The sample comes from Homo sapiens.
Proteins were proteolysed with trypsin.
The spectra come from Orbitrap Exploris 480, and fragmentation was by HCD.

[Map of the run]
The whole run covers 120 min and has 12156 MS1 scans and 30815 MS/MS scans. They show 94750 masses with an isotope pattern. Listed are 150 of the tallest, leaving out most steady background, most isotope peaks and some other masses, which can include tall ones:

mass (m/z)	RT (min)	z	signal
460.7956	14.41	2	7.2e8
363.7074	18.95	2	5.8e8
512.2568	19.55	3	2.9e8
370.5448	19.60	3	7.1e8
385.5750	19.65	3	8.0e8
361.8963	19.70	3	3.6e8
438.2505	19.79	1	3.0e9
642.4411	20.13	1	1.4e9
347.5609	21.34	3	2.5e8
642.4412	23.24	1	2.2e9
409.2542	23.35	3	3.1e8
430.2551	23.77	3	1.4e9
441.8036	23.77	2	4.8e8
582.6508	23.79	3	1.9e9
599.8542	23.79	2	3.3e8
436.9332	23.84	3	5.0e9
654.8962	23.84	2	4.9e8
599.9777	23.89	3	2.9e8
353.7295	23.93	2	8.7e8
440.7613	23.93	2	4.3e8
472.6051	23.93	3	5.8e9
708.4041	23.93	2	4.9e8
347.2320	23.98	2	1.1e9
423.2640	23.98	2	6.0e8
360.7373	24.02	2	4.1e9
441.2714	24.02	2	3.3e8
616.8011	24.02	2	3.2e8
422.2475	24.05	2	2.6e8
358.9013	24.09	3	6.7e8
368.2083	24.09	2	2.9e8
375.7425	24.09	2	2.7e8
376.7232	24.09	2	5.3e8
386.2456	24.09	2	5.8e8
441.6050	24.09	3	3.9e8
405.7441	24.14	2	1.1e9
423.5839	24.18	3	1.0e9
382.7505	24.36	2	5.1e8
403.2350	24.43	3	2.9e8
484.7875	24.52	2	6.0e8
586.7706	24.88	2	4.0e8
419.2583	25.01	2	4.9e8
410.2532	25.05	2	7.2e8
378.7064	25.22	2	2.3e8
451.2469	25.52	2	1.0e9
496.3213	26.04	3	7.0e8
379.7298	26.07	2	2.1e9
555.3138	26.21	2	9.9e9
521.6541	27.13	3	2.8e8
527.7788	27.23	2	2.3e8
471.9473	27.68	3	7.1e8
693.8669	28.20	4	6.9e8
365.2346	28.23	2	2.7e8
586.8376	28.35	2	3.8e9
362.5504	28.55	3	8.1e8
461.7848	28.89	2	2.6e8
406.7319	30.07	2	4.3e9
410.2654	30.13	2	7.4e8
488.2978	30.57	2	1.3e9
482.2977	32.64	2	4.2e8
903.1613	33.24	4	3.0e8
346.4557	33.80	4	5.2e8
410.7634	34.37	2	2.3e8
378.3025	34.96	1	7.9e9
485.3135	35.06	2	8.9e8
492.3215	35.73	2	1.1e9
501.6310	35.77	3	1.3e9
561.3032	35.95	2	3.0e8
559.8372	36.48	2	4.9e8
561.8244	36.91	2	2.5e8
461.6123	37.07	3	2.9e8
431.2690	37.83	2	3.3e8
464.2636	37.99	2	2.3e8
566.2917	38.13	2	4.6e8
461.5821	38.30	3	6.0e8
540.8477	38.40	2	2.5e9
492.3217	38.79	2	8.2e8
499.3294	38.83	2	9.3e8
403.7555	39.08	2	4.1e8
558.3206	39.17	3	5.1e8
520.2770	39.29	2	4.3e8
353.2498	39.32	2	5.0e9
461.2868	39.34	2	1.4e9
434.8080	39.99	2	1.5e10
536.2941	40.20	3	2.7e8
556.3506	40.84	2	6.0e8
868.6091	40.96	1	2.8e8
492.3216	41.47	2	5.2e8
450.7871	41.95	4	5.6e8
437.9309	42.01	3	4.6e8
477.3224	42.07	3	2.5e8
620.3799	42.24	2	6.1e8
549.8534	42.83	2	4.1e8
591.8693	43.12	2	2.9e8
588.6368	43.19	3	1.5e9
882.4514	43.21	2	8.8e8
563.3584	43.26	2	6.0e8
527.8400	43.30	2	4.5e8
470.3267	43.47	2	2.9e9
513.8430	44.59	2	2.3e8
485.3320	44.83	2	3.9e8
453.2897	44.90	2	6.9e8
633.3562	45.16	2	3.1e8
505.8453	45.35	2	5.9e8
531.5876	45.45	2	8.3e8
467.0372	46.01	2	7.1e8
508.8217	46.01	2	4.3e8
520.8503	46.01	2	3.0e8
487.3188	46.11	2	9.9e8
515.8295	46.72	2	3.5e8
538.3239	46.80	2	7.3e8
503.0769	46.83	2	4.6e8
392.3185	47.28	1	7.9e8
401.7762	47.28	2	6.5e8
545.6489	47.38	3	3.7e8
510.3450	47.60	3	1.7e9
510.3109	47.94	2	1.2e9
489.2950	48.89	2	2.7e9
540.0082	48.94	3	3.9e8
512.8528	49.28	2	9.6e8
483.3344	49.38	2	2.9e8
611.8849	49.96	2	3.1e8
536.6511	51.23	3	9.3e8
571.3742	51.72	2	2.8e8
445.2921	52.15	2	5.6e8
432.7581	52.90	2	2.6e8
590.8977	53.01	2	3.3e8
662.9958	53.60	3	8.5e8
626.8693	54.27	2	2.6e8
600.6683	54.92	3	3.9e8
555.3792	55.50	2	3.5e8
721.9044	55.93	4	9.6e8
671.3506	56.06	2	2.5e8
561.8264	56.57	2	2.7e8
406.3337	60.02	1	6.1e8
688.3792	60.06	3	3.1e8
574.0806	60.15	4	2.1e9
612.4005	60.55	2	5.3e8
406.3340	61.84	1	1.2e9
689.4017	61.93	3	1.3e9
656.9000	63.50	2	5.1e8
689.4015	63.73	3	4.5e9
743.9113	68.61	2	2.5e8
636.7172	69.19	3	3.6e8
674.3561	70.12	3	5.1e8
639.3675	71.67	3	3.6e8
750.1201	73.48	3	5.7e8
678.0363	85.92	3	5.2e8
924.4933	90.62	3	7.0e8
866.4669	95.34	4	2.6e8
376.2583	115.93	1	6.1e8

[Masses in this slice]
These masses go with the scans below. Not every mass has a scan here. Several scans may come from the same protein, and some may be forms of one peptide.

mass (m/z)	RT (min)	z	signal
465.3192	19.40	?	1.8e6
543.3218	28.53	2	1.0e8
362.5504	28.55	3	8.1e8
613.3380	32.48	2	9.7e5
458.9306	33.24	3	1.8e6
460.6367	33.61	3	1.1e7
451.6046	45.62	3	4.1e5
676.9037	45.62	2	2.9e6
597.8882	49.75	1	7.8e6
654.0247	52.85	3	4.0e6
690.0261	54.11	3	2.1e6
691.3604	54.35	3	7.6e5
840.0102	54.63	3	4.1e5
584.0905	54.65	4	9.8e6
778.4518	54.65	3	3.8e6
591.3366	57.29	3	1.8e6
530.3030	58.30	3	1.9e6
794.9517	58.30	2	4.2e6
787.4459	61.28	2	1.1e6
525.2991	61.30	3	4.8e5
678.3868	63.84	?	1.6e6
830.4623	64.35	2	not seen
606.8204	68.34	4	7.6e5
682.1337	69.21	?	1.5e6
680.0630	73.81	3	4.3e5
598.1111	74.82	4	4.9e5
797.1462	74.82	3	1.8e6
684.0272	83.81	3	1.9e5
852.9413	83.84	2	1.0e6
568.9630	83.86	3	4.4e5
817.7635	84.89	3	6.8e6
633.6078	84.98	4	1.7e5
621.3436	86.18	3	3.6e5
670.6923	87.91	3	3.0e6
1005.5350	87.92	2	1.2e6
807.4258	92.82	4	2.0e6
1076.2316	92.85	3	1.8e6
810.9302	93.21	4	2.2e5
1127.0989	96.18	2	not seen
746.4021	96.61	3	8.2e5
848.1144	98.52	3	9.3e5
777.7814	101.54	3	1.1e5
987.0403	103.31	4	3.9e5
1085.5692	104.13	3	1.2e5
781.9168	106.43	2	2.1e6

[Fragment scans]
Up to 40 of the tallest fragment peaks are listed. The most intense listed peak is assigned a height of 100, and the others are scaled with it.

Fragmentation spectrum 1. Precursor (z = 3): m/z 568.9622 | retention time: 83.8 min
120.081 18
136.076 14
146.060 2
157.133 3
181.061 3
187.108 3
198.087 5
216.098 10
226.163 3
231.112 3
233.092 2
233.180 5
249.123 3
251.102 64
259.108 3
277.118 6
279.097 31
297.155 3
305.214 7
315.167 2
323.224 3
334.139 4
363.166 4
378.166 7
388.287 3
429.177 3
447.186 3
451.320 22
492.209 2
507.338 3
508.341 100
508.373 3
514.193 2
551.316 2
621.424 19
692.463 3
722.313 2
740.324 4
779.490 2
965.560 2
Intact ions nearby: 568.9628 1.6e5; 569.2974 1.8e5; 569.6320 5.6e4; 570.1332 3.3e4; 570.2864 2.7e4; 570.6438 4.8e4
Likeliest peptide: DYVSQFEGSALGK[TMTpro] (prob. 0.99)
Source protein: Apolipoprotein A-I (APOA1, P02647)
Peak annotations: imm F (120.081), imm Y (136.076), int VS (187.108), int SQ-H2O (198.087), int SQ (216.098), y1²⁺ (226.163), int FE-CO (249.123), a2 (251.102), int FE-H2O (259.108), int FE (277.118), b2 (279.097), int VSQ-H2O (297.155), intact tag (305.214), int VSQ (315.167), int FEG (334.139), int SQF (363.166), b3 (378.166), b4-H2O (447.186), y1 (451.320), int SQFE (492.209), y2 (508.341), y3 (621.424), y4 (692.463), b6-H2O (722.313), b6 (740.324), y5 (779.490), y7 (965.560)

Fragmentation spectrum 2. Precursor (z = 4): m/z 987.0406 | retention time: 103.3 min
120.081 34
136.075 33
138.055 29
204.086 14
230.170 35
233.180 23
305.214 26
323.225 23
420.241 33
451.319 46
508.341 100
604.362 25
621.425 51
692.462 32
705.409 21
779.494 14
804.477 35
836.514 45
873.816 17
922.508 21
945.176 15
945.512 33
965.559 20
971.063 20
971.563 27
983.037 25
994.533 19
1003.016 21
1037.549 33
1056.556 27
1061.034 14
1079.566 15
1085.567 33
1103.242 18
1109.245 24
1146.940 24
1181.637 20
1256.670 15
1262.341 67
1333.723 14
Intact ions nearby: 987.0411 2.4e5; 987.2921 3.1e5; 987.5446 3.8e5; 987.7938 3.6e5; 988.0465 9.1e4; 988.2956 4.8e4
Compared with scan 1, this peptide measures about 2240.27 Da heavier. Recurring here: that scan's y1, y2, y3, y4, y5 and y7.
Likeliest peptide: [TMTpro]-DLATVYVDVLK[TMTpro]DSGRDYVSQFEGSALGK[TMTpro] (prob. 0.99)
Source protein: Apolipoprotein A-I (APOA1, P02647)
Peak annotations: imm F (120.081), imm Y (136.075), intact tag (305.214), b1 (420.241), y1 (451.319), y2 (508.341), b3 (604.362), y3 (621.425), y4 (692.462), b4 (705.409), y5 (779.494), b5 (804.477), y6 (836.514), b20³⁺ (945.176), b20³⁺ 13C (945.512), y7 (965.559), b12²⁺ (971.063), b12²⁺ 13C (971.563), y16²⁺ (1003.016), b8 (1181.637)

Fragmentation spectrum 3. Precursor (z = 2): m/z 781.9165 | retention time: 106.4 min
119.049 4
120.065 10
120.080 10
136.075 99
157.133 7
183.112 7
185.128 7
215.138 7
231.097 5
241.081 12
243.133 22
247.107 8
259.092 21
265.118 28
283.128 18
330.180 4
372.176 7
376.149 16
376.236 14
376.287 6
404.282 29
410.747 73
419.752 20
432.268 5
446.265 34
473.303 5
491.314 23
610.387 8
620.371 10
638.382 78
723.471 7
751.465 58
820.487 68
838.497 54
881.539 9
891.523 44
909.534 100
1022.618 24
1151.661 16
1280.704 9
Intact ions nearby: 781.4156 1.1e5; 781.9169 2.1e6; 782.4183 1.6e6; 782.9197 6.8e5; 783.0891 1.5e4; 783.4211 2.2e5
Likeliest peptide: [TMTpro]-VSFLSALEEYT (prob. 0.99)
Source protein: Apolipoprotein A-I (APOA1, P02647)
Peak annotations: y1 (120.065), imm F (120.080), imm Y (136.075), int AL-CO (157.133), int AL (185.128), int LE-CO (215.138), int EE-CO (231.097), int EE-H2O (241.081), int LE (243.133), int EE (259.092), y2-H2O (265.118), y2 (283.128), int LEE (372.176), a1 (376.287), b1 (404.282), b2-H2O (473.303), b2 (491.314), a3 (610.387), b3-H2O (620.371), b3 (638.382), a4 (723.471), b4 (751.465), b5-H2O (820.487), b5 (838.497), a6 (881.539), b6-H2O (891.523), b6 (909.534), b7 (1022.618), b8 (1151.661), b9 (1280.704)

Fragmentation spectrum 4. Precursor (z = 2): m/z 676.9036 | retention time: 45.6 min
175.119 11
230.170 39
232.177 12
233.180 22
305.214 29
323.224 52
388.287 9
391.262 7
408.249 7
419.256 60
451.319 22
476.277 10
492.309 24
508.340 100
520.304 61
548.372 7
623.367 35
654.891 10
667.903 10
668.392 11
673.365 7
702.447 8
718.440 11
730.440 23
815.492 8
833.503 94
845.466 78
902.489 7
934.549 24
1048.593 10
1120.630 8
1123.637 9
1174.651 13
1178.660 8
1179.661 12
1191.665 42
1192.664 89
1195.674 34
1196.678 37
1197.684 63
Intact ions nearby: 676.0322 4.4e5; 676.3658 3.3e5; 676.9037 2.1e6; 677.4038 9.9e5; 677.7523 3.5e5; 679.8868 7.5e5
Likeliest peptide: [TMTpro]-NTPIDGK[TMTpro] (prob. 0.98)
Source protein: Complement component C8 beta chain (C8B, P07358)
Peak annotations: intact tag (305.214), a1 (391.262), y5-H2O²⁺ (408.249), b1 (419.256), y1 (451.319), a2 (492.309), y2 (508.340), b2 (520.304), y3 (623.367), prec-H2O²⁺ (667.903), prec-NH3²⁺ (668.392), a4 (702.447), y4-H2O (718.440), b4 (730.440), y5-H2O (815.492), y5 (833.503), b5 (845.466), b6 (902.489), y6 (934.549)

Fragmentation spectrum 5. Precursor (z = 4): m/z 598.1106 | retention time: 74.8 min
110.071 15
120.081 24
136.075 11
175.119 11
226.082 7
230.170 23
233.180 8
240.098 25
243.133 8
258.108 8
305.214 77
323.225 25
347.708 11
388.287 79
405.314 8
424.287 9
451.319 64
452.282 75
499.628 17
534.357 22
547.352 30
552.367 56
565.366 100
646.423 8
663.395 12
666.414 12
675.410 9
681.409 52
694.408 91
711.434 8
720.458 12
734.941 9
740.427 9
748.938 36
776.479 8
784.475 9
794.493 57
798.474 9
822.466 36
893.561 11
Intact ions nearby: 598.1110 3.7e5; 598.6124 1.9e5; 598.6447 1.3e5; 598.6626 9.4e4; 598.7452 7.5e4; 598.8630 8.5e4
Likeliest peptide: [TMTpro]-FLEQQNK[TMTpro]VLETK[TMTpro] (prob. 0.99)
Source protein: Keratin, type II cytoskeletal 6A (KRT6A, P02538) (or a close relative), a common contaminant
Peak annotations: imm F (120.081), int EQ-H2O (240.098), int LE (243.133), int EQ (258.108), intact tag (305.214), a1 (424.287), y1 (451.319), b1 (452.282), y2-H2O (534.357), b2-H2O (547.352), y2 (552.367), b2 (565.366), int NK[TMTpro]V (646.423), y3-H2O (663.395), a3 (666.414), int QNK[TMTpro] (675.410), y3 (681.409), b3 (694.408), y7²⁺ (720.458), b7-NH3²⁺ (740.427), b7²⁺ (748.938), y4-H2O (776.479), y4 (794.493), b8²⁺ (798.474), b4 (822.466), y5 (893.561)

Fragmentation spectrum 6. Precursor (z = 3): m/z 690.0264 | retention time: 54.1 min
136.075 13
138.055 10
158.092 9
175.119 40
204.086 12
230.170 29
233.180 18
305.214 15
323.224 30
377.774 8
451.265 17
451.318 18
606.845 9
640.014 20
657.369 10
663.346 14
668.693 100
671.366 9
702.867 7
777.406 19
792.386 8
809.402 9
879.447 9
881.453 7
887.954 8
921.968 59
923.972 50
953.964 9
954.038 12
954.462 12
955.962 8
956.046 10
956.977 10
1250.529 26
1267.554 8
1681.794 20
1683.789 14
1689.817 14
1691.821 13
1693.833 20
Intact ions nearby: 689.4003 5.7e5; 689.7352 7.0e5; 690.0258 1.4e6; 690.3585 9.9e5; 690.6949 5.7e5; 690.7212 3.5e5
Likeliest peptide: [TMTpro]-K[TMTpro]W[Dioxidation]QEEM[Oxidation]ELYR (prob. 0.40)
Source protein: Apolipoprotein A-I (APOA1, P02647), if the peptide is right
Peak annotations: imm Y (136.075), y1-NH3 (158.092), y1 (175.119), intact tag (305.214), y3 (451.265), b4²⁺ (606.845), y5-CH4SO (663.346), prec-CH4SO³⁺ (668.693), b5²⁺ (671.366), y6-CH4SO (792.386), b7²⁺ (809.402), y9-CH4SO (1267.554)

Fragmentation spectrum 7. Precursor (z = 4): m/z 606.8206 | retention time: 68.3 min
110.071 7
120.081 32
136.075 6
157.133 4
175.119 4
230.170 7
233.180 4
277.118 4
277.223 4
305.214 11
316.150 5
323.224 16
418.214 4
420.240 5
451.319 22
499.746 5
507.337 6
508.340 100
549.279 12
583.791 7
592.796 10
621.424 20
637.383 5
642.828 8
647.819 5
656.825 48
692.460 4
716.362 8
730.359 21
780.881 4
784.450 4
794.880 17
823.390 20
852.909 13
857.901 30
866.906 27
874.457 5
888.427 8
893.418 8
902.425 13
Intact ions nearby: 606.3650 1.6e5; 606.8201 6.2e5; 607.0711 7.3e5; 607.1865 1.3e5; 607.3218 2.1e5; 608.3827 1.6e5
Against scan 1, the neutral mass is about 719.39 Da heavier. Recurring here: scan 1's y1, y2, y3 and y4.
Likeliest peptide: [TMTpro]-DSGRDYVSQFEGSALGK[TMTpro] (prob. 0.99)
Source protein: Apolipoprotein A-I (APOA1, P02647)
Peak annotations: imm F (120.081), imm Y (136.075), int FE (277.118), intact tag (305.214), b5²⁺ (418.214), b1 (420.240), y1 (451.319), b6²⁺ (499.746), y2 (508.340), b7²⁺ (549.279), b8-H2O²⁺ (583.791), b8²⁺ (592.796), y3 (621.424), b9-H2O²⁺ (647.819), b9²⁺ (656.825), y4 (692.460), b10²⁺ (730.359), b11²⁺ (794.880), b12²⁺ (823.390), b13-H2O²⁺ (857.901), b13²⁺ (866.906), b14-H2O²⁺ (893.418), b14²⁺ (902.425)

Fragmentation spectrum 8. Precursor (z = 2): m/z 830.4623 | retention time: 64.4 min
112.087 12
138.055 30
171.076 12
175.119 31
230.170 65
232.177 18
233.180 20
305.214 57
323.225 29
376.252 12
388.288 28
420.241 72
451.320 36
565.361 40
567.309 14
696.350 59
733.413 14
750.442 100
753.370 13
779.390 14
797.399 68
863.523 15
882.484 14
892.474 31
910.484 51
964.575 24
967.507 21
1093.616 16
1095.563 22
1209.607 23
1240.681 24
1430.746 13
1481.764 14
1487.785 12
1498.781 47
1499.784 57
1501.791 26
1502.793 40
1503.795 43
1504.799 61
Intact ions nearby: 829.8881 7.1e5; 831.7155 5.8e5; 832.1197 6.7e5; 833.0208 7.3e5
Likeliest peptide: [TMTpro]-DFETIGQNK[TMTpro] (prob. 0.99)
Source protein: Myoferlin (MYOF, Q9NZM1)
Peak annotations: intact tag (305.214), b1 (420.241), y1 (451.320), y2 (565.361), b2 (567.309), b3 (696.350), y4-NH3 (733.413), y4 (750.442), b4-H2O (779.390), b4 (797.399), y5 (863.523), a5 (882.484), b5-H2O (892.474), b5 (910.484), y6 (964.575), b6 (967.507), y7 (1093.616), b7 (1095.563), b8 (1209.607), y8 (1240.681)

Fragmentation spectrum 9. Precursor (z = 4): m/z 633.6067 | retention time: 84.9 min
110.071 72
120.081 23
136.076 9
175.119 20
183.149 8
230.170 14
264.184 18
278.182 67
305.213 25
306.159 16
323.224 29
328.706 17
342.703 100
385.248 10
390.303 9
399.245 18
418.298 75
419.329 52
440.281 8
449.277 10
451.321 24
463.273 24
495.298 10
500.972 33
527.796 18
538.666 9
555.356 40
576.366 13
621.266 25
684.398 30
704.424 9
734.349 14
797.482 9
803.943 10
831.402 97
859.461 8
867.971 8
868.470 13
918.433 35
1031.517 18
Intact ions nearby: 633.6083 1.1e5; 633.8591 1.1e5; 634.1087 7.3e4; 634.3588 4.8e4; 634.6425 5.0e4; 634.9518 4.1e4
Likeliest peptide: [TMTpro]-LHELQE[Methyl]K[TMTpro]LSPLGEEMR (prob. 0.90)
Source protein: Apolipoprotein A-I (APOA1, P02647)
Peak annotations: imm H (110.071), y1 (175.119), b2²⁺ (278.182), intact tag (305.213), y2 (306.159), b3²⁺ (342.703), a1 (390.303), b4²⁺ (399.245), b1 (418.298), b5²⁺ (463.273), b7³⁺ (500.972), b8³⁺ (538.666), b2 (555.356), int E[Methyl]K[TMTpro] (576.366), y5 (621.266), b3 (684.398), int QE[Methyl]K[TMTpro] (704.424), y6 (734.349), b4 (797.482), y11²⁺ (803.943), y7 (831.402), y12-NH3²⁺ (859.461), y12²⁺ (867.971), y12²⁺ 13C (868.470), y8 (918.433), y9 (1031.517)

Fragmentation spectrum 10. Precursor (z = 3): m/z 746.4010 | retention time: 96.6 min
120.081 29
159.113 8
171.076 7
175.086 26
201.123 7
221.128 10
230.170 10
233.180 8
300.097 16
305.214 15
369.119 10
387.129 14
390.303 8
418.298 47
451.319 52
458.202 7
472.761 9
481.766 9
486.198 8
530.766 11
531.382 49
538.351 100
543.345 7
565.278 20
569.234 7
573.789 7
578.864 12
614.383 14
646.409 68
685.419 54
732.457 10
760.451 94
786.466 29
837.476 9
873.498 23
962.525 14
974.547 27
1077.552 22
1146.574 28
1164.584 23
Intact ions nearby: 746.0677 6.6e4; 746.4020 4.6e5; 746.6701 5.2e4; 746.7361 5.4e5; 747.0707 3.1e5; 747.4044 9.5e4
Likeliest peptide: [TMTpro]-LLDNW[Oxidation]DSVTSTFSK[TMTpro] (prob. 0.90)
Source protein: Apolipoprotein A-I (APOA1, P02647)
Peak annotations: imm F (120.081), int VT (201.123), intact tag (305.214), a1 (390.303), b1 (418.298), y1 (451.319), b2 (531.382), y2 (538.351), b3 (646.409), y3 (685.419), a4 (732.457), b4 (760.451), y4 (786.466), y5 (873.498), b5 (962.525), y6 (974.547), b6 (1077.552), b7-H2O (1146.574), b7 (1164.584)

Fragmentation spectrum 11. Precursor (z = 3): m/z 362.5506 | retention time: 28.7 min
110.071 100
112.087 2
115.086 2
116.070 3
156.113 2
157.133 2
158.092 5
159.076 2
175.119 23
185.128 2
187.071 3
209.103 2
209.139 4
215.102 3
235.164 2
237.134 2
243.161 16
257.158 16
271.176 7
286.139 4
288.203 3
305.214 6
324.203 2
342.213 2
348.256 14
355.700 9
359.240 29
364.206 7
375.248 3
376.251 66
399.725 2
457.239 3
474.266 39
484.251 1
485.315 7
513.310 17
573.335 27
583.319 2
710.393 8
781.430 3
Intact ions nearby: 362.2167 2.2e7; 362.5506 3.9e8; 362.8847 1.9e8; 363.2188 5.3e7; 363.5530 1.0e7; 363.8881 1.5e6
Likeliest peptide: [TMTpro]-AHVDALR (prob. 0.99)
Source protein: Apolipoprotein A-I (APOA1, P02647)
Peak annotations: imm H (110.071), imm R-NH3 (112.087), int AL-CO (157.133), y1-NH3 (158.092), int DA-CO (159.076), y1 (175.119), int AL (185.128), int DA (187.071), int HV-CO (209.139), int VD (215.102), int HV (237.134), b2²⁺ (257.158), y2-NH3 (271.176), int VDA (286.139), y2 (288.203), intact tag (305.214), y3-NH3 (342.213), a1 (348.256), y6²⁺ (355.700), y3 (359.240), b4²⁺ (364.206), b1 (376.251), b5²⁺ (399.725), y4-NH3 (457.239), y4 (474.266), a2 (485.315), b2 (513.310), y5 (573.335), y6 (710.393)

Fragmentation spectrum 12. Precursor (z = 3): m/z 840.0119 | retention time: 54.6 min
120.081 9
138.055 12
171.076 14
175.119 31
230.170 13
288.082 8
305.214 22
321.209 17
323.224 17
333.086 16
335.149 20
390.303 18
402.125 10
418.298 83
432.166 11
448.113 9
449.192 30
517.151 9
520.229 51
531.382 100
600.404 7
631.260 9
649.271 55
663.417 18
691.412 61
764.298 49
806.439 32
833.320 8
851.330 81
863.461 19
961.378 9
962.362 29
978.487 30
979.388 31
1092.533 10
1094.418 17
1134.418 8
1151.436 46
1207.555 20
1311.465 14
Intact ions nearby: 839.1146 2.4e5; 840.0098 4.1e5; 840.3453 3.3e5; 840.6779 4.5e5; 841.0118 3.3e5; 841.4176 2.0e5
Likeliest peptide: [TMTpro]-LLC[Carbamidomethyl]N[Deamidated]GDNDC[Carbamidomethyl]GDQSDEANC[Carbamidomethyl]R (prob. 0.99)
Source protein: Complement component C8 beta chain (C8B, P07358)
Peak annotations: y1 (175.119), int N[Deamidated]GD (288.082), intact tag (305.214), int C[Carbamidomethyl]N[Deamidated]G (333.086), y2 (335.149), a1 (390.303), int N[Deamidated]GDN (402.125), b1 (418.298), y3-NH3 (432.166), int C[Carbamidomethyl]N[Deamidated]GD (448.113), y3 (449.192), y4 (520.229), b2 (531.382), y5-H2O (631.260), y5 (649.271), a3 (663.417), b3 (691.412), y6 (764.298), b4 (806.439), y7-H2O (833.320), y7 (851.330), b5 (863.461), y8-H2O (961.378), y8-NH3 (962.362), b6 (978.487), y8 (979.388), b7 (1092.533), y9 (1094.418), y10-NH3 (1134.418), y10 (1151.436), b8 (1207.555), y11 (1311.465)

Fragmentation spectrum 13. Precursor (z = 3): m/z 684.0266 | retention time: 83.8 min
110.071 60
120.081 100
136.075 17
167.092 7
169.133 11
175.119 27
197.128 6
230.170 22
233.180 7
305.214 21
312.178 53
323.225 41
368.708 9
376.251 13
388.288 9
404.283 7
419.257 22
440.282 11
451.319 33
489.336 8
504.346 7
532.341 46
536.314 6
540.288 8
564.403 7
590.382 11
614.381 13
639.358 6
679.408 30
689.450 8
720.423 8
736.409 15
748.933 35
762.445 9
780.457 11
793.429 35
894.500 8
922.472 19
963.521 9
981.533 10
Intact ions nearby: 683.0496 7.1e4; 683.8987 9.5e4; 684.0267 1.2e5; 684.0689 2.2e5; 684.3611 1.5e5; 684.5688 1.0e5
Likeliest peptide: [TMTpro]-NLFTNSFEGPVLDHR (prob. 0.99)
Source protein: Complement component C8 beta chain (C8B, P07358)
Peak annotations: imm H (110.071), imm F (120.081), int PV-CO (169.133), y1 (175.119), int PV (197.128), intact tag (305.214), y2 (312.178), y6²⁺ (368.708), b1 (419.257), a2 (504.346), b2 (532.341), y4 (540.288), y5 (639.358), b3 (679.408), y6 (736.409), b4-H2O (762.445), b4 (780.457), y7 (793.429), b5 (894.500), y8 (922.472), b6-H2O (963.521), b6 (981.533)

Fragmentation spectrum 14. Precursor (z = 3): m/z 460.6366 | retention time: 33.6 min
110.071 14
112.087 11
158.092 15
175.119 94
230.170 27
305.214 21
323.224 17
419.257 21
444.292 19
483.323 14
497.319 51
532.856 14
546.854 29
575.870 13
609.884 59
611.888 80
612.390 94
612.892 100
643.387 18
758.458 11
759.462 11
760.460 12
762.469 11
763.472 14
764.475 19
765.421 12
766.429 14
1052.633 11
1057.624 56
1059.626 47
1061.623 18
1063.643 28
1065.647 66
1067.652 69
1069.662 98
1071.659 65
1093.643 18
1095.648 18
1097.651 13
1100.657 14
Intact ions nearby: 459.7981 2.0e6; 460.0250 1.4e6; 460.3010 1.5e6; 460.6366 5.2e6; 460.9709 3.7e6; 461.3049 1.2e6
Likeliest peptide: [TMTpro]-K[TMTpro]AGQVIR (prob. 0.98)
Source protein: Rab GDP dissociation inhibitor alpha (GDI1, P31150)
Peak annotations: imm R-NH3 (112.087), y1-NH3 (158.092), y1 (175.119), intact tag (305.214), b4²⁺ (497.319), b5²⁺ (546.854), y6 (643.387)

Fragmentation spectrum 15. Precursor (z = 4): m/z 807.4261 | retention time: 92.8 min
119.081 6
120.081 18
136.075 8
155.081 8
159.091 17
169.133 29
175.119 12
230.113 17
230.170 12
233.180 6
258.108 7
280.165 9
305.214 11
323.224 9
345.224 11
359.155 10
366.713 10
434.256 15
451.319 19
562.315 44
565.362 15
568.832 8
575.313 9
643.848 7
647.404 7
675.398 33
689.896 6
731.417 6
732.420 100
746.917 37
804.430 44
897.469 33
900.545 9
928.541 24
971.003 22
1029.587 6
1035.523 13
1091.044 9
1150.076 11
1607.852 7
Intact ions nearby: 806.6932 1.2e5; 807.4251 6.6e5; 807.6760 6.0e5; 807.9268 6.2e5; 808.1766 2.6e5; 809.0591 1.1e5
Likeliest peptide: [TMTpro]-EQLGPVTQEFWDNLEK[TMTpro]ETEGLR (prob. 0.99)
Source protein: Apolipoprotein A-I (APOA1, P02647)
Peak annotations: imm F (120.081), int GP (155.081), imm W (159.091), y1 (175.119), int TQ (230.113), int QE (258.108), intact tag (305.214), y3 (345.224), int TQE (359.155), b1 (434.256), b2 (562.315), y7²⁺ (568.832), y5 (575.313), a3 (647.404), b3 (675.398), y9²⁺ (689.896), b4 (732.420), y10²⁺ (746.917), y11²⁺ (804.430), y12²⁺ (897.469), a6 (900.545), b6 (928.541), y13²⁺ (971.003), b7 (1029.587), y14²⁺ (1035.523), y15-NH3²⁺ (1091.044), y16²⁺ (1150.076), y11 (1607.852)

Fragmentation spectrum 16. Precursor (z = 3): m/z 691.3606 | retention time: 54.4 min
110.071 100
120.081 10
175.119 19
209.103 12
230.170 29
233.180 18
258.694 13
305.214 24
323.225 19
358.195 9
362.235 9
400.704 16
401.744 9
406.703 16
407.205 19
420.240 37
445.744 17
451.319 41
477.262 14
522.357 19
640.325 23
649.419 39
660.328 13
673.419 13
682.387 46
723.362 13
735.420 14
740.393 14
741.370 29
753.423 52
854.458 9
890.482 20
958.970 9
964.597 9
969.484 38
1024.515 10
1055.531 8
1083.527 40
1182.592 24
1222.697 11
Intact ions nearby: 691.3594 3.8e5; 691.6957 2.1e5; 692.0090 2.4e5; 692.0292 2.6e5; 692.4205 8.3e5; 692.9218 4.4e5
Likeliest peptide: [TMTpro]-GDYTLN[Deamidated]NVHAC[Carbamidomethyl]AK[TMTpro] (prob. 0.95) or [TMTpro]-GDYTLNN[Deamidated]VHAC[Carbamidomethyl]AK[TMTpro] (prob. 0.05)
Same sequence; the site is what is uncertain.
Source protein: Complement component C8 beta chain (C8B, P07358)
Peak annotations (first sequence): imm H (110.071), int HA (209.103), intact tag (305.214), b1 (362.235), y5²⁺ (445.744), y1 (451.319), b2 (477.262), y2 (522.357), b3 (640.325), b9²⁺ (660.328), y3 (682.387), b4-H2O (723.362), b4 (741.370), y4 (753.423), b5 (854.458), y5 (890.482), b6 (969.484), a7 (1055.531), b7 (1083.527), b8 (1182.592)

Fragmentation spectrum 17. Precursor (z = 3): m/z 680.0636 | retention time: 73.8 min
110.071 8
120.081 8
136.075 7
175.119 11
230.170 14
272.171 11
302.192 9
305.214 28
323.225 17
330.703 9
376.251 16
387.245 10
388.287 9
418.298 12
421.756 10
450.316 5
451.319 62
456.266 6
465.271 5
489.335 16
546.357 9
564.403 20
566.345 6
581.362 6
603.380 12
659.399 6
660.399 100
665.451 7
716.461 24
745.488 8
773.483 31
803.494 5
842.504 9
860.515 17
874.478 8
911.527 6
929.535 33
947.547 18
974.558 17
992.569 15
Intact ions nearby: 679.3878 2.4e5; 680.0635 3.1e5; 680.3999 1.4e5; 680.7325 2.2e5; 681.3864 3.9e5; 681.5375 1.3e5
Likeliest peptide: [TMTpro]-AIGGGLSSVGGGSS[Dehydrated]TIK[TMTpro] (prob. 0.60) or [TMTpro]-AIGGGLSSVGGGS[Dehydrated]STIK[TMTpro] (prob. 0.25)
Same sequence; the site is what is uncertain.
Source protein: Keratin, type II cytoskeletal 6A (KRT6A, P02538) (or a close relative), a common contaminant, if the peptide is right
Peak annotations (first sequence): intact tag (305.214), b1 (376.251), y1 (451.319), b2 (489.335), b3 (546.357), y2 (564.403), b4 (603.380), b5 (660.399), y3 (665.451), y4-H2O (716.461), a6 (745.488), b6 (773.483), y5-H2O (803.494), b7-H2O (842.504), b7 (860.515), b8-H2O (929.535), b8 (947.547), y8-H2O (974.558), y8 (992.569)

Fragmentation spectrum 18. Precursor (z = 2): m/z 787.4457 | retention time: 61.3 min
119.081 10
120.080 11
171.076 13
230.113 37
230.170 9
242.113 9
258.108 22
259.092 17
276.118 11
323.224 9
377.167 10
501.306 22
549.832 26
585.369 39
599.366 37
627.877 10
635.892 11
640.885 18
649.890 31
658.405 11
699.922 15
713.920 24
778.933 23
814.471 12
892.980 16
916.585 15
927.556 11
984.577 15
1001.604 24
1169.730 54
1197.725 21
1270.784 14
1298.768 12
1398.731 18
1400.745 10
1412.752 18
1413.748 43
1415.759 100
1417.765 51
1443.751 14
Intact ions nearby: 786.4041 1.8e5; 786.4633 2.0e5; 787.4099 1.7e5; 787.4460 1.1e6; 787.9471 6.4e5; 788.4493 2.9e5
Likeliest peptide: [TMTpro]-LREQLGPVTQE (prob. 0.99)
Source protein: Apolipoprotein A-I (APOA1, P02647)
Peak annotations: y2-H2O (258.108), y2-NH3 (259.092), y2 (276.118), y3 (377.167), b6²⁺ (501.306), b7²⁺ (549.832), b8²⁺ (599.366), b9-H2O²⁺ (640.885), b9²⁺ (649.890), b10²⁺ (713.920), prec-NH3²⁺ (778.933), b4-NH3 (814.471), b5-NH3 (927.556), b6-NH3 (984.577), b6 (1001.604), a8 (1169.730), b8 (1197.725), a9 (1270.784), b9 (1298.768)

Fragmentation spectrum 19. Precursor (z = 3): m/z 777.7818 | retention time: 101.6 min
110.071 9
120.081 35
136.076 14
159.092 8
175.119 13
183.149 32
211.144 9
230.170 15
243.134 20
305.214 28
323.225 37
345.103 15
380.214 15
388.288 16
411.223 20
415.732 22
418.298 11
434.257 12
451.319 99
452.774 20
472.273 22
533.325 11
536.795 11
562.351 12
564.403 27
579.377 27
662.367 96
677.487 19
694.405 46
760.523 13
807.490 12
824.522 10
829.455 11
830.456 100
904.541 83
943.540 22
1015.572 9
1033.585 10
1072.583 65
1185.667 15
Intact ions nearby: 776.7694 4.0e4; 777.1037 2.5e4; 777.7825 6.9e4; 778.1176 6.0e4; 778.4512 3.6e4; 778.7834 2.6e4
Likeliest peptide: [TMTpro]-EVEPALELLEPIDQK[TMTpro] (prob. 0.99)
Source protein: Rab GDP dissociation inhibitor alpha (GDI1, P31150)
Peak annotations: int PI-CO (183.149), int PI (211.144), int LE (243.134), intact tag (305.214), int EPAL (411.223), b1 (434.257), y1 (451.319), y5²⁺ (452.774), b2 (533.325), y2-NH3 (562.351), y2 (579.377), b3 (662.367), y3 (694.405), y4 (807.490), b5 (830.456), y5 (904.541), b6 (943.540), y6-H2O (1015.572), y6 (1033.585), b7 (1072.583), b8 (1185.667)

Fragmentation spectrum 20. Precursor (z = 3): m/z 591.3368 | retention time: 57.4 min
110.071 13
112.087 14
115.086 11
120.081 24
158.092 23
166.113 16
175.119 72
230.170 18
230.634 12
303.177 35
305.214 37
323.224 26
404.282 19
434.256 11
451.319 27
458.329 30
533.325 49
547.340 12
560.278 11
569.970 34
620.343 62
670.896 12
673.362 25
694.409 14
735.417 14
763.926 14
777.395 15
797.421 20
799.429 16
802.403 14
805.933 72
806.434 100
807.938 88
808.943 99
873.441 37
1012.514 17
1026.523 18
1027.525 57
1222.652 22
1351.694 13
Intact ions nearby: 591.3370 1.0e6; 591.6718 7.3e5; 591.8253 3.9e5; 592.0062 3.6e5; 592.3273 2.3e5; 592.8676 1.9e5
Likeliest peptide: [TMTpro]-VEPLRAELQEGAR (prob. 0.99)
Source protein: Apolipoprotein A-I (APOA1, P02647)
Peak annotations: imm R-NH3 (112.087), y1-NH3 (158.092), y1 (175.119), y3 (303.177), intact tag (305.214), b1 (404.282), b2 (533.325), y5 (560.278), y11²⁺ (620.343), b9²⁺ (670.896), y6 (673.362), b10²⁺ (735.417), b11²⁺ (763.926), y7 (802.403), y8 (873.441), y9-NH3 (1012.514), y11-NH3 (1222.652), y12-NH3 (1351.694)

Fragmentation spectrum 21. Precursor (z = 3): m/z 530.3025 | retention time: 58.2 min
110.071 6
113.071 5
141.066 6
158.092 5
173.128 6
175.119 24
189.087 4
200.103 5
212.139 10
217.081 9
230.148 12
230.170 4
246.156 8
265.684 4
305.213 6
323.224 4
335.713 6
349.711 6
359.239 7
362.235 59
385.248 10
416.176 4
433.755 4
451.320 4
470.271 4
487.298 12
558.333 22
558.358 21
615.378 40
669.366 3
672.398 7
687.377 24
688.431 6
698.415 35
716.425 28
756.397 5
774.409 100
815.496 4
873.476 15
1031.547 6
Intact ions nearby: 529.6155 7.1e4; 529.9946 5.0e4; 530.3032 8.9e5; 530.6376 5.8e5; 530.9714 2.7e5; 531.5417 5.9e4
Likeliest peptide: [TMTpro]-GPVGTVSEAQLAR (prob. 0.99)
Source protein: Myoferlin (MYOF, Q9NZM1)
Peak annotations: y1-NH3 (158.092), y1 (175.119), int SE-CO (189.087), int AQ (200.103), int SE (217.081), y2 (246.156), intact tag (305.213), y3 (359.239), b1 (362.235), int SEAQ (416.176), y4-NH3 (470.271), y4 (487.298), y5 (558.333), b3 (558.358), b4 (615.378), y6-H2O (669.366), y6 (687.377), a5 (688.431), b5-H2O (698.415), b5 (716.425), y7-H2O (756.397), y7 (774.409), b6 (815.496), y8 (873.476), y10 (1031.547)

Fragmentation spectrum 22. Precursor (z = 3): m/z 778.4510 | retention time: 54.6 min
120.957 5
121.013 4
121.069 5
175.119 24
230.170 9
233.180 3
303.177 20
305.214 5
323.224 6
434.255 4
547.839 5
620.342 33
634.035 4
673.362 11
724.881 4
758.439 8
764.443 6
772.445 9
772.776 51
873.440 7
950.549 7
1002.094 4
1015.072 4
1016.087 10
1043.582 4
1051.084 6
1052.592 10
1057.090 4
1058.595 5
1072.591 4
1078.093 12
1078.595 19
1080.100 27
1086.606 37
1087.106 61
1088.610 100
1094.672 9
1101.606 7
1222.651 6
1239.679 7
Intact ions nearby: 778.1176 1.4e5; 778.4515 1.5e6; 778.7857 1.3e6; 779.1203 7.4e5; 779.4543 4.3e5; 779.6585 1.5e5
Relative to scan 20, this peptide measures about 561.34 Da heavier. The peaks in common include scan 20's y1, y3, y6, y8 and y11²⁺. Moved by the same mass, divided by the ion's charge: scan 20's b2 to 1094.672 (b4 here), b10²⁺ to 1016.087 (b12²⁺ here).
Likeliest peptide: [TMTpro]-Q[Deamidated]K[TMTpro]VEPLRAELQEGAR (prob. 0.85)
Source protein: Apolipoprotein A-I (APOA1, P02647)
Peak annotations: y1 (175.119), y3 (303.177), intact tag (305.214), b1 (434.255), b4²⁺ (547.839), y11²⁺ (620.342), y14³⁺ (634.035), y6 (673.362), prec-H2O³⁺ (772.445), prec-NH3³⁺ (772.776), y8 (873.440), y14²⁺ (950.549), b12²⁺ (1016.087), b4 (1094.672), y11-NH3 (1222.651), y11 (1239.679)

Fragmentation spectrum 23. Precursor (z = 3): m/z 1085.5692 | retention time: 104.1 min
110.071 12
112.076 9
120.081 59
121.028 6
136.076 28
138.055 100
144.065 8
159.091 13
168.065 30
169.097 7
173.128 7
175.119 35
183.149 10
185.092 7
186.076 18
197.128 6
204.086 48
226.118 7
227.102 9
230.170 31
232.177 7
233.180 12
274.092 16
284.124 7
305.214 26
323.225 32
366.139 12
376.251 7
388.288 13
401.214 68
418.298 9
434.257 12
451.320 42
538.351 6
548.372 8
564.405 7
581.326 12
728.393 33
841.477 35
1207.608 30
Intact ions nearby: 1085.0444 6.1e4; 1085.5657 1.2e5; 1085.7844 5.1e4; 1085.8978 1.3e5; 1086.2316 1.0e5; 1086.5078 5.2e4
Likeliest peptide: [TMTpro]-EFFLPPK[TMTpro]GWEWEGEWIVDPER (prob. 0.90)
Source protein: Myoferlin (MYOF, Q9NZM1)
Peak annotations: imm F (120.081), imm W (159.091), y1 (175.119), intact tag (305.214), y3 (401.214), b1 (434.257), b2 (581.326), b3 (728.393), b4 (841.477), y17²⁺ (1207.608)

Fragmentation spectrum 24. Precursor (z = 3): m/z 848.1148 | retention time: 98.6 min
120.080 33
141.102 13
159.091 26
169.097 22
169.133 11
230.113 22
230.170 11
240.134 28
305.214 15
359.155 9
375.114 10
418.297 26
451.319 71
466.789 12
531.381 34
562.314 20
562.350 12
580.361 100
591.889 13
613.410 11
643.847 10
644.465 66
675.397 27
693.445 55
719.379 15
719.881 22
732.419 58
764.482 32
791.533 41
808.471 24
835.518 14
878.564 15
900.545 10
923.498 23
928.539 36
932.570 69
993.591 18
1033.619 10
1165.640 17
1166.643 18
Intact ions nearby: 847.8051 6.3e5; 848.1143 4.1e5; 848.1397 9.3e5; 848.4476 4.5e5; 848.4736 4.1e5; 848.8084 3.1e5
Compared with scan 15, the neutral mass is about 684.35 Da lighter. Shared peaks include that scan's b2, b3, b4 and b6. Moved by the same mass: that scan's y11 to 923.498 (y5 here).
Likeliest peptide: [TMTpro]-EQLGPVTQEFWDN[Deamidated]LEK[TMTpro] (prob. 0.99)
Source protein: Apolipoprotein A-I (APOA1, P02647)
Peak annotations: imm F (120.080), imm W (159.091), int TQ (230.113), intact tag (305.214), int TQE (359.155), y1 (451.319), b2 (562.314), y2-H2O (562.350), y2 (580.361), b3 (675.397), y3 (693.445), b4 (732.419), y4 (808.471), a6 (900.545), y5 (923.498), b6 (928.539)

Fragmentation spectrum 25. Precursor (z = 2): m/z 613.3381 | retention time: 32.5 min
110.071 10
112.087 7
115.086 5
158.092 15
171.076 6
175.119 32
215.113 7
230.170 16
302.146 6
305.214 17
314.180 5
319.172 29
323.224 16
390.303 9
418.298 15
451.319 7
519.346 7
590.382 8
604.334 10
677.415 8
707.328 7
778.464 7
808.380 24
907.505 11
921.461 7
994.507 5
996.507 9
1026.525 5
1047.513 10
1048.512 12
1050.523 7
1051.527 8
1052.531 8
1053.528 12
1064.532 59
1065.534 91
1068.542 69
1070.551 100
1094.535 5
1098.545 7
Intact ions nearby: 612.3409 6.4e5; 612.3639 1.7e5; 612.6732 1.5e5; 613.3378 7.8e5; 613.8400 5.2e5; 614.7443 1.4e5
Likeliest peptide: [TMTpro]-LTASTESGR (prob. 0.99)
Source protein: Arf-GAP with dual PH domain-containing protein 2 (ADAP2, Q9NPF8)
Peak annotations: imm R-NH3 (112.087), y1-NH3 (158.092), y1 (175.119), y2-NH3 (215.113), y3-NH3 (302.146), intact tag (305.214), y3 (319.172), a1 (390.303), b1 (418.298), b2 (519.346), b3 (590.382), prec-H2O²⁺ (604.334), b4 (677.415), y7 (707.328), b5 (778.464), y8 (808.380), b6 (907.505)

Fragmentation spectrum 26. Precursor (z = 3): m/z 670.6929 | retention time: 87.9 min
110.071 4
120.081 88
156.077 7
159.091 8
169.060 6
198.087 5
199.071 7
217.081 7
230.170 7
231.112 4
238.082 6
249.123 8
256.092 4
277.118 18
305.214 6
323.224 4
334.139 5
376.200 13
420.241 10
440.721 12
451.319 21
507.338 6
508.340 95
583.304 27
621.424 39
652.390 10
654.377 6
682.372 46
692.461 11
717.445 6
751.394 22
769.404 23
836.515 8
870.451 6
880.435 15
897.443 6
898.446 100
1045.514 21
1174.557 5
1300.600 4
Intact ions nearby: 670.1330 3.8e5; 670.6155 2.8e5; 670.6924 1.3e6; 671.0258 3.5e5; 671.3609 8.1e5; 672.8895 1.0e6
Relative to scan 1, this peptide measures about 305.19 Da heavier. Recurring here: scan 1's y1, y2, y3 and y4. Shifted by that mass: that scan's b6 to 1045.514.
Likeliest peptide: [TMTpro]-DYVSQ[Deamidated]FEGSALGK[TMTpro] (prob. 0.99)
Source protein: Apolipoprotein A-I (APOA1, P02647)
Peak annotations: imm F (120.081), int SQ[Deamidated]-H2O (199.071), int SQ[Deamidated] (217.081), int Q[Deamidated]F-CO (249.123), int Q[Deamidated]F (277.118), intact tag (305.214), int FEG (334.139), b1 (420.241), y1 (451.319), y2 (508.340), b2 (583.304), y3 (621.424), a3 (654.377), b3 (682.372), y4 (692.461), b4-H2O (751.394), b4 (769.404), y6 (836.515), a5 (870.451), b5-H2O (880.435), b5 (898.446), b6 (1045.514), b7 (1174.557), b9-H2O (1300.600)

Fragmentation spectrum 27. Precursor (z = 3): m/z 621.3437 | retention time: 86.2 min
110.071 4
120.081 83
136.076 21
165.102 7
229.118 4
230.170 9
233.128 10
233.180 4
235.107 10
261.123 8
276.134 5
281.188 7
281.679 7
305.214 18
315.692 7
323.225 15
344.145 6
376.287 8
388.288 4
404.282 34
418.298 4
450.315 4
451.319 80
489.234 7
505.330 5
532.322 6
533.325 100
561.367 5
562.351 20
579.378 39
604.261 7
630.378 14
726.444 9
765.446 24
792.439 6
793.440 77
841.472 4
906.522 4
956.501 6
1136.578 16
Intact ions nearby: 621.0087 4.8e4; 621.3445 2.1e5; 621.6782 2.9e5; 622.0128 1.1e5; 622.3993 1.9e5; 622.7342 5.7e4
Likeliest peptide: [TMTpro]-VQ[Deamidated]PYLDDFQK[TMTpro] (prob. 0.99)
Source protein: Apolipoprotein A-I (APOA1, P02647)
Peak annotations: imm F (120.081), imm Y (136.076), int LD (229.118), int PY-CO (233.128), int PY (261.123), int FQ (276.134), y2-NH3²⁺ (281.679), intact tag (305.214), int LDD (344.145), a1 (376.287), b1 (404.282), y1 (451.319), int PYLD (489.234), a2 (505.330), b2 (533.325), y2-H2O (561.367), y2-NH3 (562.351), y2 (579.378), int PYLDD (604.261), b3 (630.378), y3 (726.444), a4 (765.446), b4 (793.440), y4 (841.472), b5 (906.522), y5 (956.501), b7 (1136.578)

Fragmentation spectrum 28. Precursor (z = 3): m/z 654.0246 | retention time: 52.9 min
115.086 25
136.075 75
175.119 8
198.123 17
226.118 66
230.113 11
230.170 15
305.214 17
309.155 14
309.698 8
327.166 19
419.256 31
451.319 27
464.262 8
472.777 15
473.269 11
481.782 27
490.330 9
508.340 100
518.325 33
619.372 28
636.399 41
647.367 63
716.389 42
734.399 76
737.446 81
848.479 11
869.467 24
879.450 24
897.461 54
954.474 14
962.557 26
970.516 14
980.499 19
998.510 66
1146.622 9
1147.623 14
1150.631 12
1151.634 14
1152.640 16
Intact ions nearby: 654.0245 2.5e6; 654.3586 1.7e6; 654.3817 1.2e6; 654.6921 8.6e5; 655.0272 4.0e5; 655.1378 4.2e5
Likeliest peptide: [TMTpro]-NVESYTPQTQGK[TMTpro] (prob. 0.99)
Source protein: Complement component C8 beta chain (C8B, P07358)
Peak annotations: imm Y (136.075), int PQ-CO (198.123), int PQ (226.118), int QT (230.113), intact tag (305.214), int TPQ-H2O (309.155), int TPQ (327.166), b1 (419.256), y1 (451.319), y6-H2O²⁺ (472.777), y6-NH3²⁺ (473.269), y6²⁺ (481.782), a2 (490.330), y2 (508.340), b2 (518.325), a3 (619.372), y3 (636.399), b3 (647.367), b4-H2O (716.389), b4 (734.399), y4 (737.446), y5-NH3 (848.479), a5 (869.467), b5-H2O (879.450), b5 (897.461), y6 (962.557), a6 (970.516), b6-H2O (980.499), b6 (998.510)

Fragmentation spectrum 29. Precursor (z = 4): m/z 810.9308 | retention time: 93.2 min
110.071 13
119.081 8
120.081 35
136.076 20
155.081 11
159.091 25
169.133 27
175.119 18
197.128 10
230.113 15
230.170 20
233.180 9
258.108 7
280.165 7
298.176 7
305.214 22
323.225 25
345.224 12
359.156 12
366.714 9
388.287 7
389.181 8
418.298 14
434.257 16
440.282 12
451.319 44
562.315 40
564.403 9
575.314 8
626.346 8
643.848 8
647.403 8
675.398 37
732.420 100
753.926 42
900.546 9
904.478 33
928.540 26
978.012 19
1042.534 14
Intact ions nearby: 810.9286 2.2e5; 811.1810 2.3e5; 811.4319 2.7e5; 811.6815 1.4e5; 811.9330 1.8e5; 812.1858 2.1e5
Likeliest peptide: [TMTpro]-EQLGPVTQEFWDNLE[Methyl]K[TMTpro]ETEGLR (prob. 0.40) or [TMTpro]-EQLGPVTQEFWDNLEK[TMTpro]E[Methyl]TEGLR (prob. 0.40)
Same sequence; the site is what is uncertain.
Source protein: Apolipoprotein A-I (APOA1, P02647), if the peptide is right
Peak annotations (first sequence): imm F (120.081), int GP (155.081), imm W (159.091), int PV-CO (169.133), y1 (175.119), int PV (197.128), int TQ (230.113), int QE (258.108), int PVT-H2O (280.165), int PVT (298.176), intact tag (305.214), y3 (345.224), int TQE (359.156), b1 (434.257), b2 (562.315), y5 (575.314), a3 (647.403), b3 (675.398), b4 (732.420), y10²⁺ (753.926), a6 (900.546), y12²⁺ (904.478), b6 (928.540), y13²⁺ (978.012), y14²⁺ (1042.534)

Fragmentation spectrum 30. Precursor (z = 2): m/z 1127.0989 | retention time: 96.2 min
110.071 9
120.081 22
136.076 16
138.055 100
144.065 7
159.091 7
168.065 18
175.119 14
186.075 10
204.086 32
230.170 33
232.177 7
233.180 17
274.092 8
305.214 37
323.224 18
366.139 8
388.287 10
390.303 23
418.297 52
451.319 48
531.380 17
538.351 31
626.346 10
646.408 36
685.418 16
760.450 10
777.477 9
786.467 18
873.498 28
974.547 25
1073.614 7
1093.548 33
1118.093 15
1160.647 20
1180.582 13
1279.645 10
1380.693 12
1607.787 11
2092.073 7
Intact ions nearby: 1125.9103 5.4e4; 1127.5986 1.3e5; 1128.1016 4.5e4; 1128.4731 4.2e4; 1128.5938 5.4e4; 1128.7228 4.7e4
Compared with scan 10, the neutral mass is about 16.00 Da heavier. The peaks in common include scan 10's b3, b4, y1, y2, y3, y4, y5 and y6. Moved by the same mass: that scan's b6 to 1093.548, b7 to 1180.582.
Likeliest peptide: [TMTpro]-LLDNW[Dioxidation]DSVTSTFSK[TMTpro] (prob. 0.90)
Source protein: Apolipoprotein A-I (APOA1, P02647)
Peak annotations: imm F (120.081), imm W (159.091), intact tag (305.214), a1 (390.303), b1 (418.297), y1 (451.319), b2 (531.380), y2 (538.351), b3 (646.408), y3 (685.418), b4 (760.450), y4 (786.467), y5 (873.498), y6 (974.547), y7 (1073.614), b6 (1093.548), prec-H2O²⁺ (1118.093), y8 (1160.647), b7 (1180.582), b8 (1279.645), b9 (1380.693), y11 (1607.787)

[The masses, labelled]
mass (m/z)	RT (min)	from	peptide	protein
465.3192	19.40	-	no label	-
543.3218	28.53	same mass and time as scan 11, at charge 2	[TMTpro]-AHVDALR	APOA1
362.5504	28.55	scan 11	[TMTpro]-AHVDALR	APOA1
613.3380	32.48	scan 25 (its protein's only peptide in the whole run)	[TMTpro]-LTASTESGR	ADAP2 (rests on one peptide)
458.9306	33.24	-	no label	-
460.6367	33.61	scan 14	[TMTpro]-K[TMTpro]AGQVIR	GDI1
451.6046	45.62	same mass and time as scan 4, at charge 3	[TMTpro]-NTPIDGK[TMTpro]	C8B
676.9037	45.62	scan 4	[TMTpro]-NTPIDGK[TMTpro]	C8B
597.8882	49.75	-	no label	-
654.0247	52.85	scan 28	[TMTpro]-NVESYTPQTQGK[TMTpro]	C8B
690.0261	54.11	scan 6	[TMTpro]-K[TMTpro]W[Dioxidation]QEEM[Oxidation]ELYR (only a guess)	APOA1, if the peptide is right
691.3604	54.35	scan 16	[TMTpro]-GDYTLN[Deamidated]NVHAC[Carbamidomethyl]AK[TMTpro] (site uncertain)	C8B
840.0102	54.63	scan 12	[TMTpro]-LLC[Carbamidomethyl]N[Deamidated]GDNDC[Carbamidomethyl]GDQSDEANC[Carbamidomethyl]R	C8B
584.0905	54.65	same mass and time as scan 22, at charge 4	[TMTpro]-Q[Deamidated]K[TMTpro]VEPLRAELQEGAR	APOA1
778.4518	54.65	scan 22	[TMTpro]-Q[Deamidated]K[TMTpro]VEPLRAELQEGAR	APOA1
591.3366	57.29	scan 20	[TMTpro]-VEPLRAELQEGAR	APOA1
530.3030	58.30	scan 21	[TMTpro]-GPVGTVSEAQLAR	MYOF
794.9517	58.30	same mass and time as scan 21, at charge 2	[TMTpro]-GPVGTVSEAQLAR	MYOF
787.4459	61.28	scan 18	[TMTpro]-LREQLGPVTQE	APOA1
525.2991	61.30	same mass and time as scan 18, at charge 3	[TMTpro]-LREQLGPVTQE	APOA1
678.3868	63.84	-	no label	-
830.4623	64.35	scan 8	[TMTpro]-DFETIGQNK[TMTpro]	MYOF
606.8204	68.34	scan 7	[TMTpro]-DSGRDYVSQFEGSALGK[TMTpro]	APOA1
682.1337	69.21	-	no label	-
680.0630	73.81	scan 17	[TMTpro]-AIGGGLSSVGGGSS[Dehydrated]TIK[TMTpro] (uncertain)	KRT6A (or a close relative), a contaminant, if the peptide is right
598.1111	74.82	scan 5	[TMTpro]-FLEQQNK[TMTpro]VLETK[TMTpro]	KRT6A (or a close relative), a contaminant
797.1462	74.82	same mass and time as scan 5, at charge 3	[TMTpro]-FLEQQNK[TMTpro]VLETK[TMTpro]	KRT6A (or a close relative), a contaminant
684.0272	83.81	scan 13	[TMTpro]-NLFTNSFEGPVLDHR	C8B
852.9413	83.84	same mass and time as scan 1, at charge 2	DYVSQFEGSALGK[TMTpro]	APOA1
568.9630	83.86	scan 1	DYVSQFEGSALGK[TMTpro]	APOA1
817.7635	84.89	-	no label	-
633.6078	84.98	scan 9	[TMTpro]-LHELQE[Methyl]K[TMTpro]LSPLGEEMR	APOA1
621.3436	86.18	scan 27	[TMTpro]-VQ[Deamidated]PYLDDFQK[TMTpro]	APOA1
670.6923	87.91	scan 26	[TMTpro]-DYVSQ[Deamidated]FEGSALGK[TMTpro]	APOA1
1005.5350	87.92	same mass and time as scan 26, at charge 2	[TMTpro]-DYVSQ[Deamidated]FEGSALGK[TMTpro]	APOA1
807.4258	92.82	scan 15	[TMTpro]-EQLGPVTQEFWDNLEK[TMTpro]ETEGLR	APOA1
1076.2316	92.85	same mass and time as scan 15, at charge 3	[TMTpro]-EQLGPVTQEFWDNLEK[TMTpro]ETEGLR	APOA1
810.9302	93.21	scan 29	[TMTpro]-EQLGPVTQEFWDNLE[Methyl]K[TMTpro]ETEGLR (only a guess)	APOA1, if the peptide is right
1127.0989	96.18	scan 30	[TMTpro]-LLDNW[Dioxidation]DSVTSTFSK[TMTpro]	APOA1
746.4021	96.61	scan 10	[TMTpro]-LLDNW[Oxidation]DSVTSTFSK[TMTpro]	APOA1
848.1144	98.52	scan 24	[TMTpro]-EQLGPVTQEFWDN[Deamidated]LEK[TMTpro]	APOA1
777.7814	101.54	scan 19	[TMTpro]-EVEPALELLEPIDQK[TMTpro]	GDI1
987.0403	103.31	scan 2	[TMTpro]-DLATVYVDVLK[TMTpro]DSGRDYVSQFEGSALGK[TMTpro]	APOA1
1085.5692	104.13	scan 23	[TMTpro]-EFFLPPK[TMTpro]GWEWEGEWIVDPER	MYOF
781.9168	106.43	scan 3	[TMTpro]-VSFLSALEEYT	APOA1

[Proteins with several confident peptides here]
- Scans 1, 2, 3, 7, 9, 10, 11, 15, 18, 20, 22, 24, 26, 27 and 30: 13 peptides of Apolipoprotein A-I (APOA1, P02647). These scans cover residues 37-64, 70-107, 121-130, 141-155, 158-173, 178-184 and 251-261 of its 267 residues. Scans 6 and 29 may belong here too.
- Scans 4, 12, 13, 16 and 28: 5 peptides of Complement component C8 beta chain (C8B, P07358). These scans cover residues 138-156, 180-194, 215-226, 368-380 and 541-547 of its 591 residues.
- Scans 8, 21 and 23: 3 peptides of Myoferlin (MYOF, Q9NZM1). These scans cover residues 71-79, 168-180 and 897-917 of its 2061 residues.
- Scans 14 and 19: 2 peptides of Rab GDP dissociation inhibitor alpha (GDI1, P31150). These scans cover residues 293-299 and 365-379 of its 447 residues.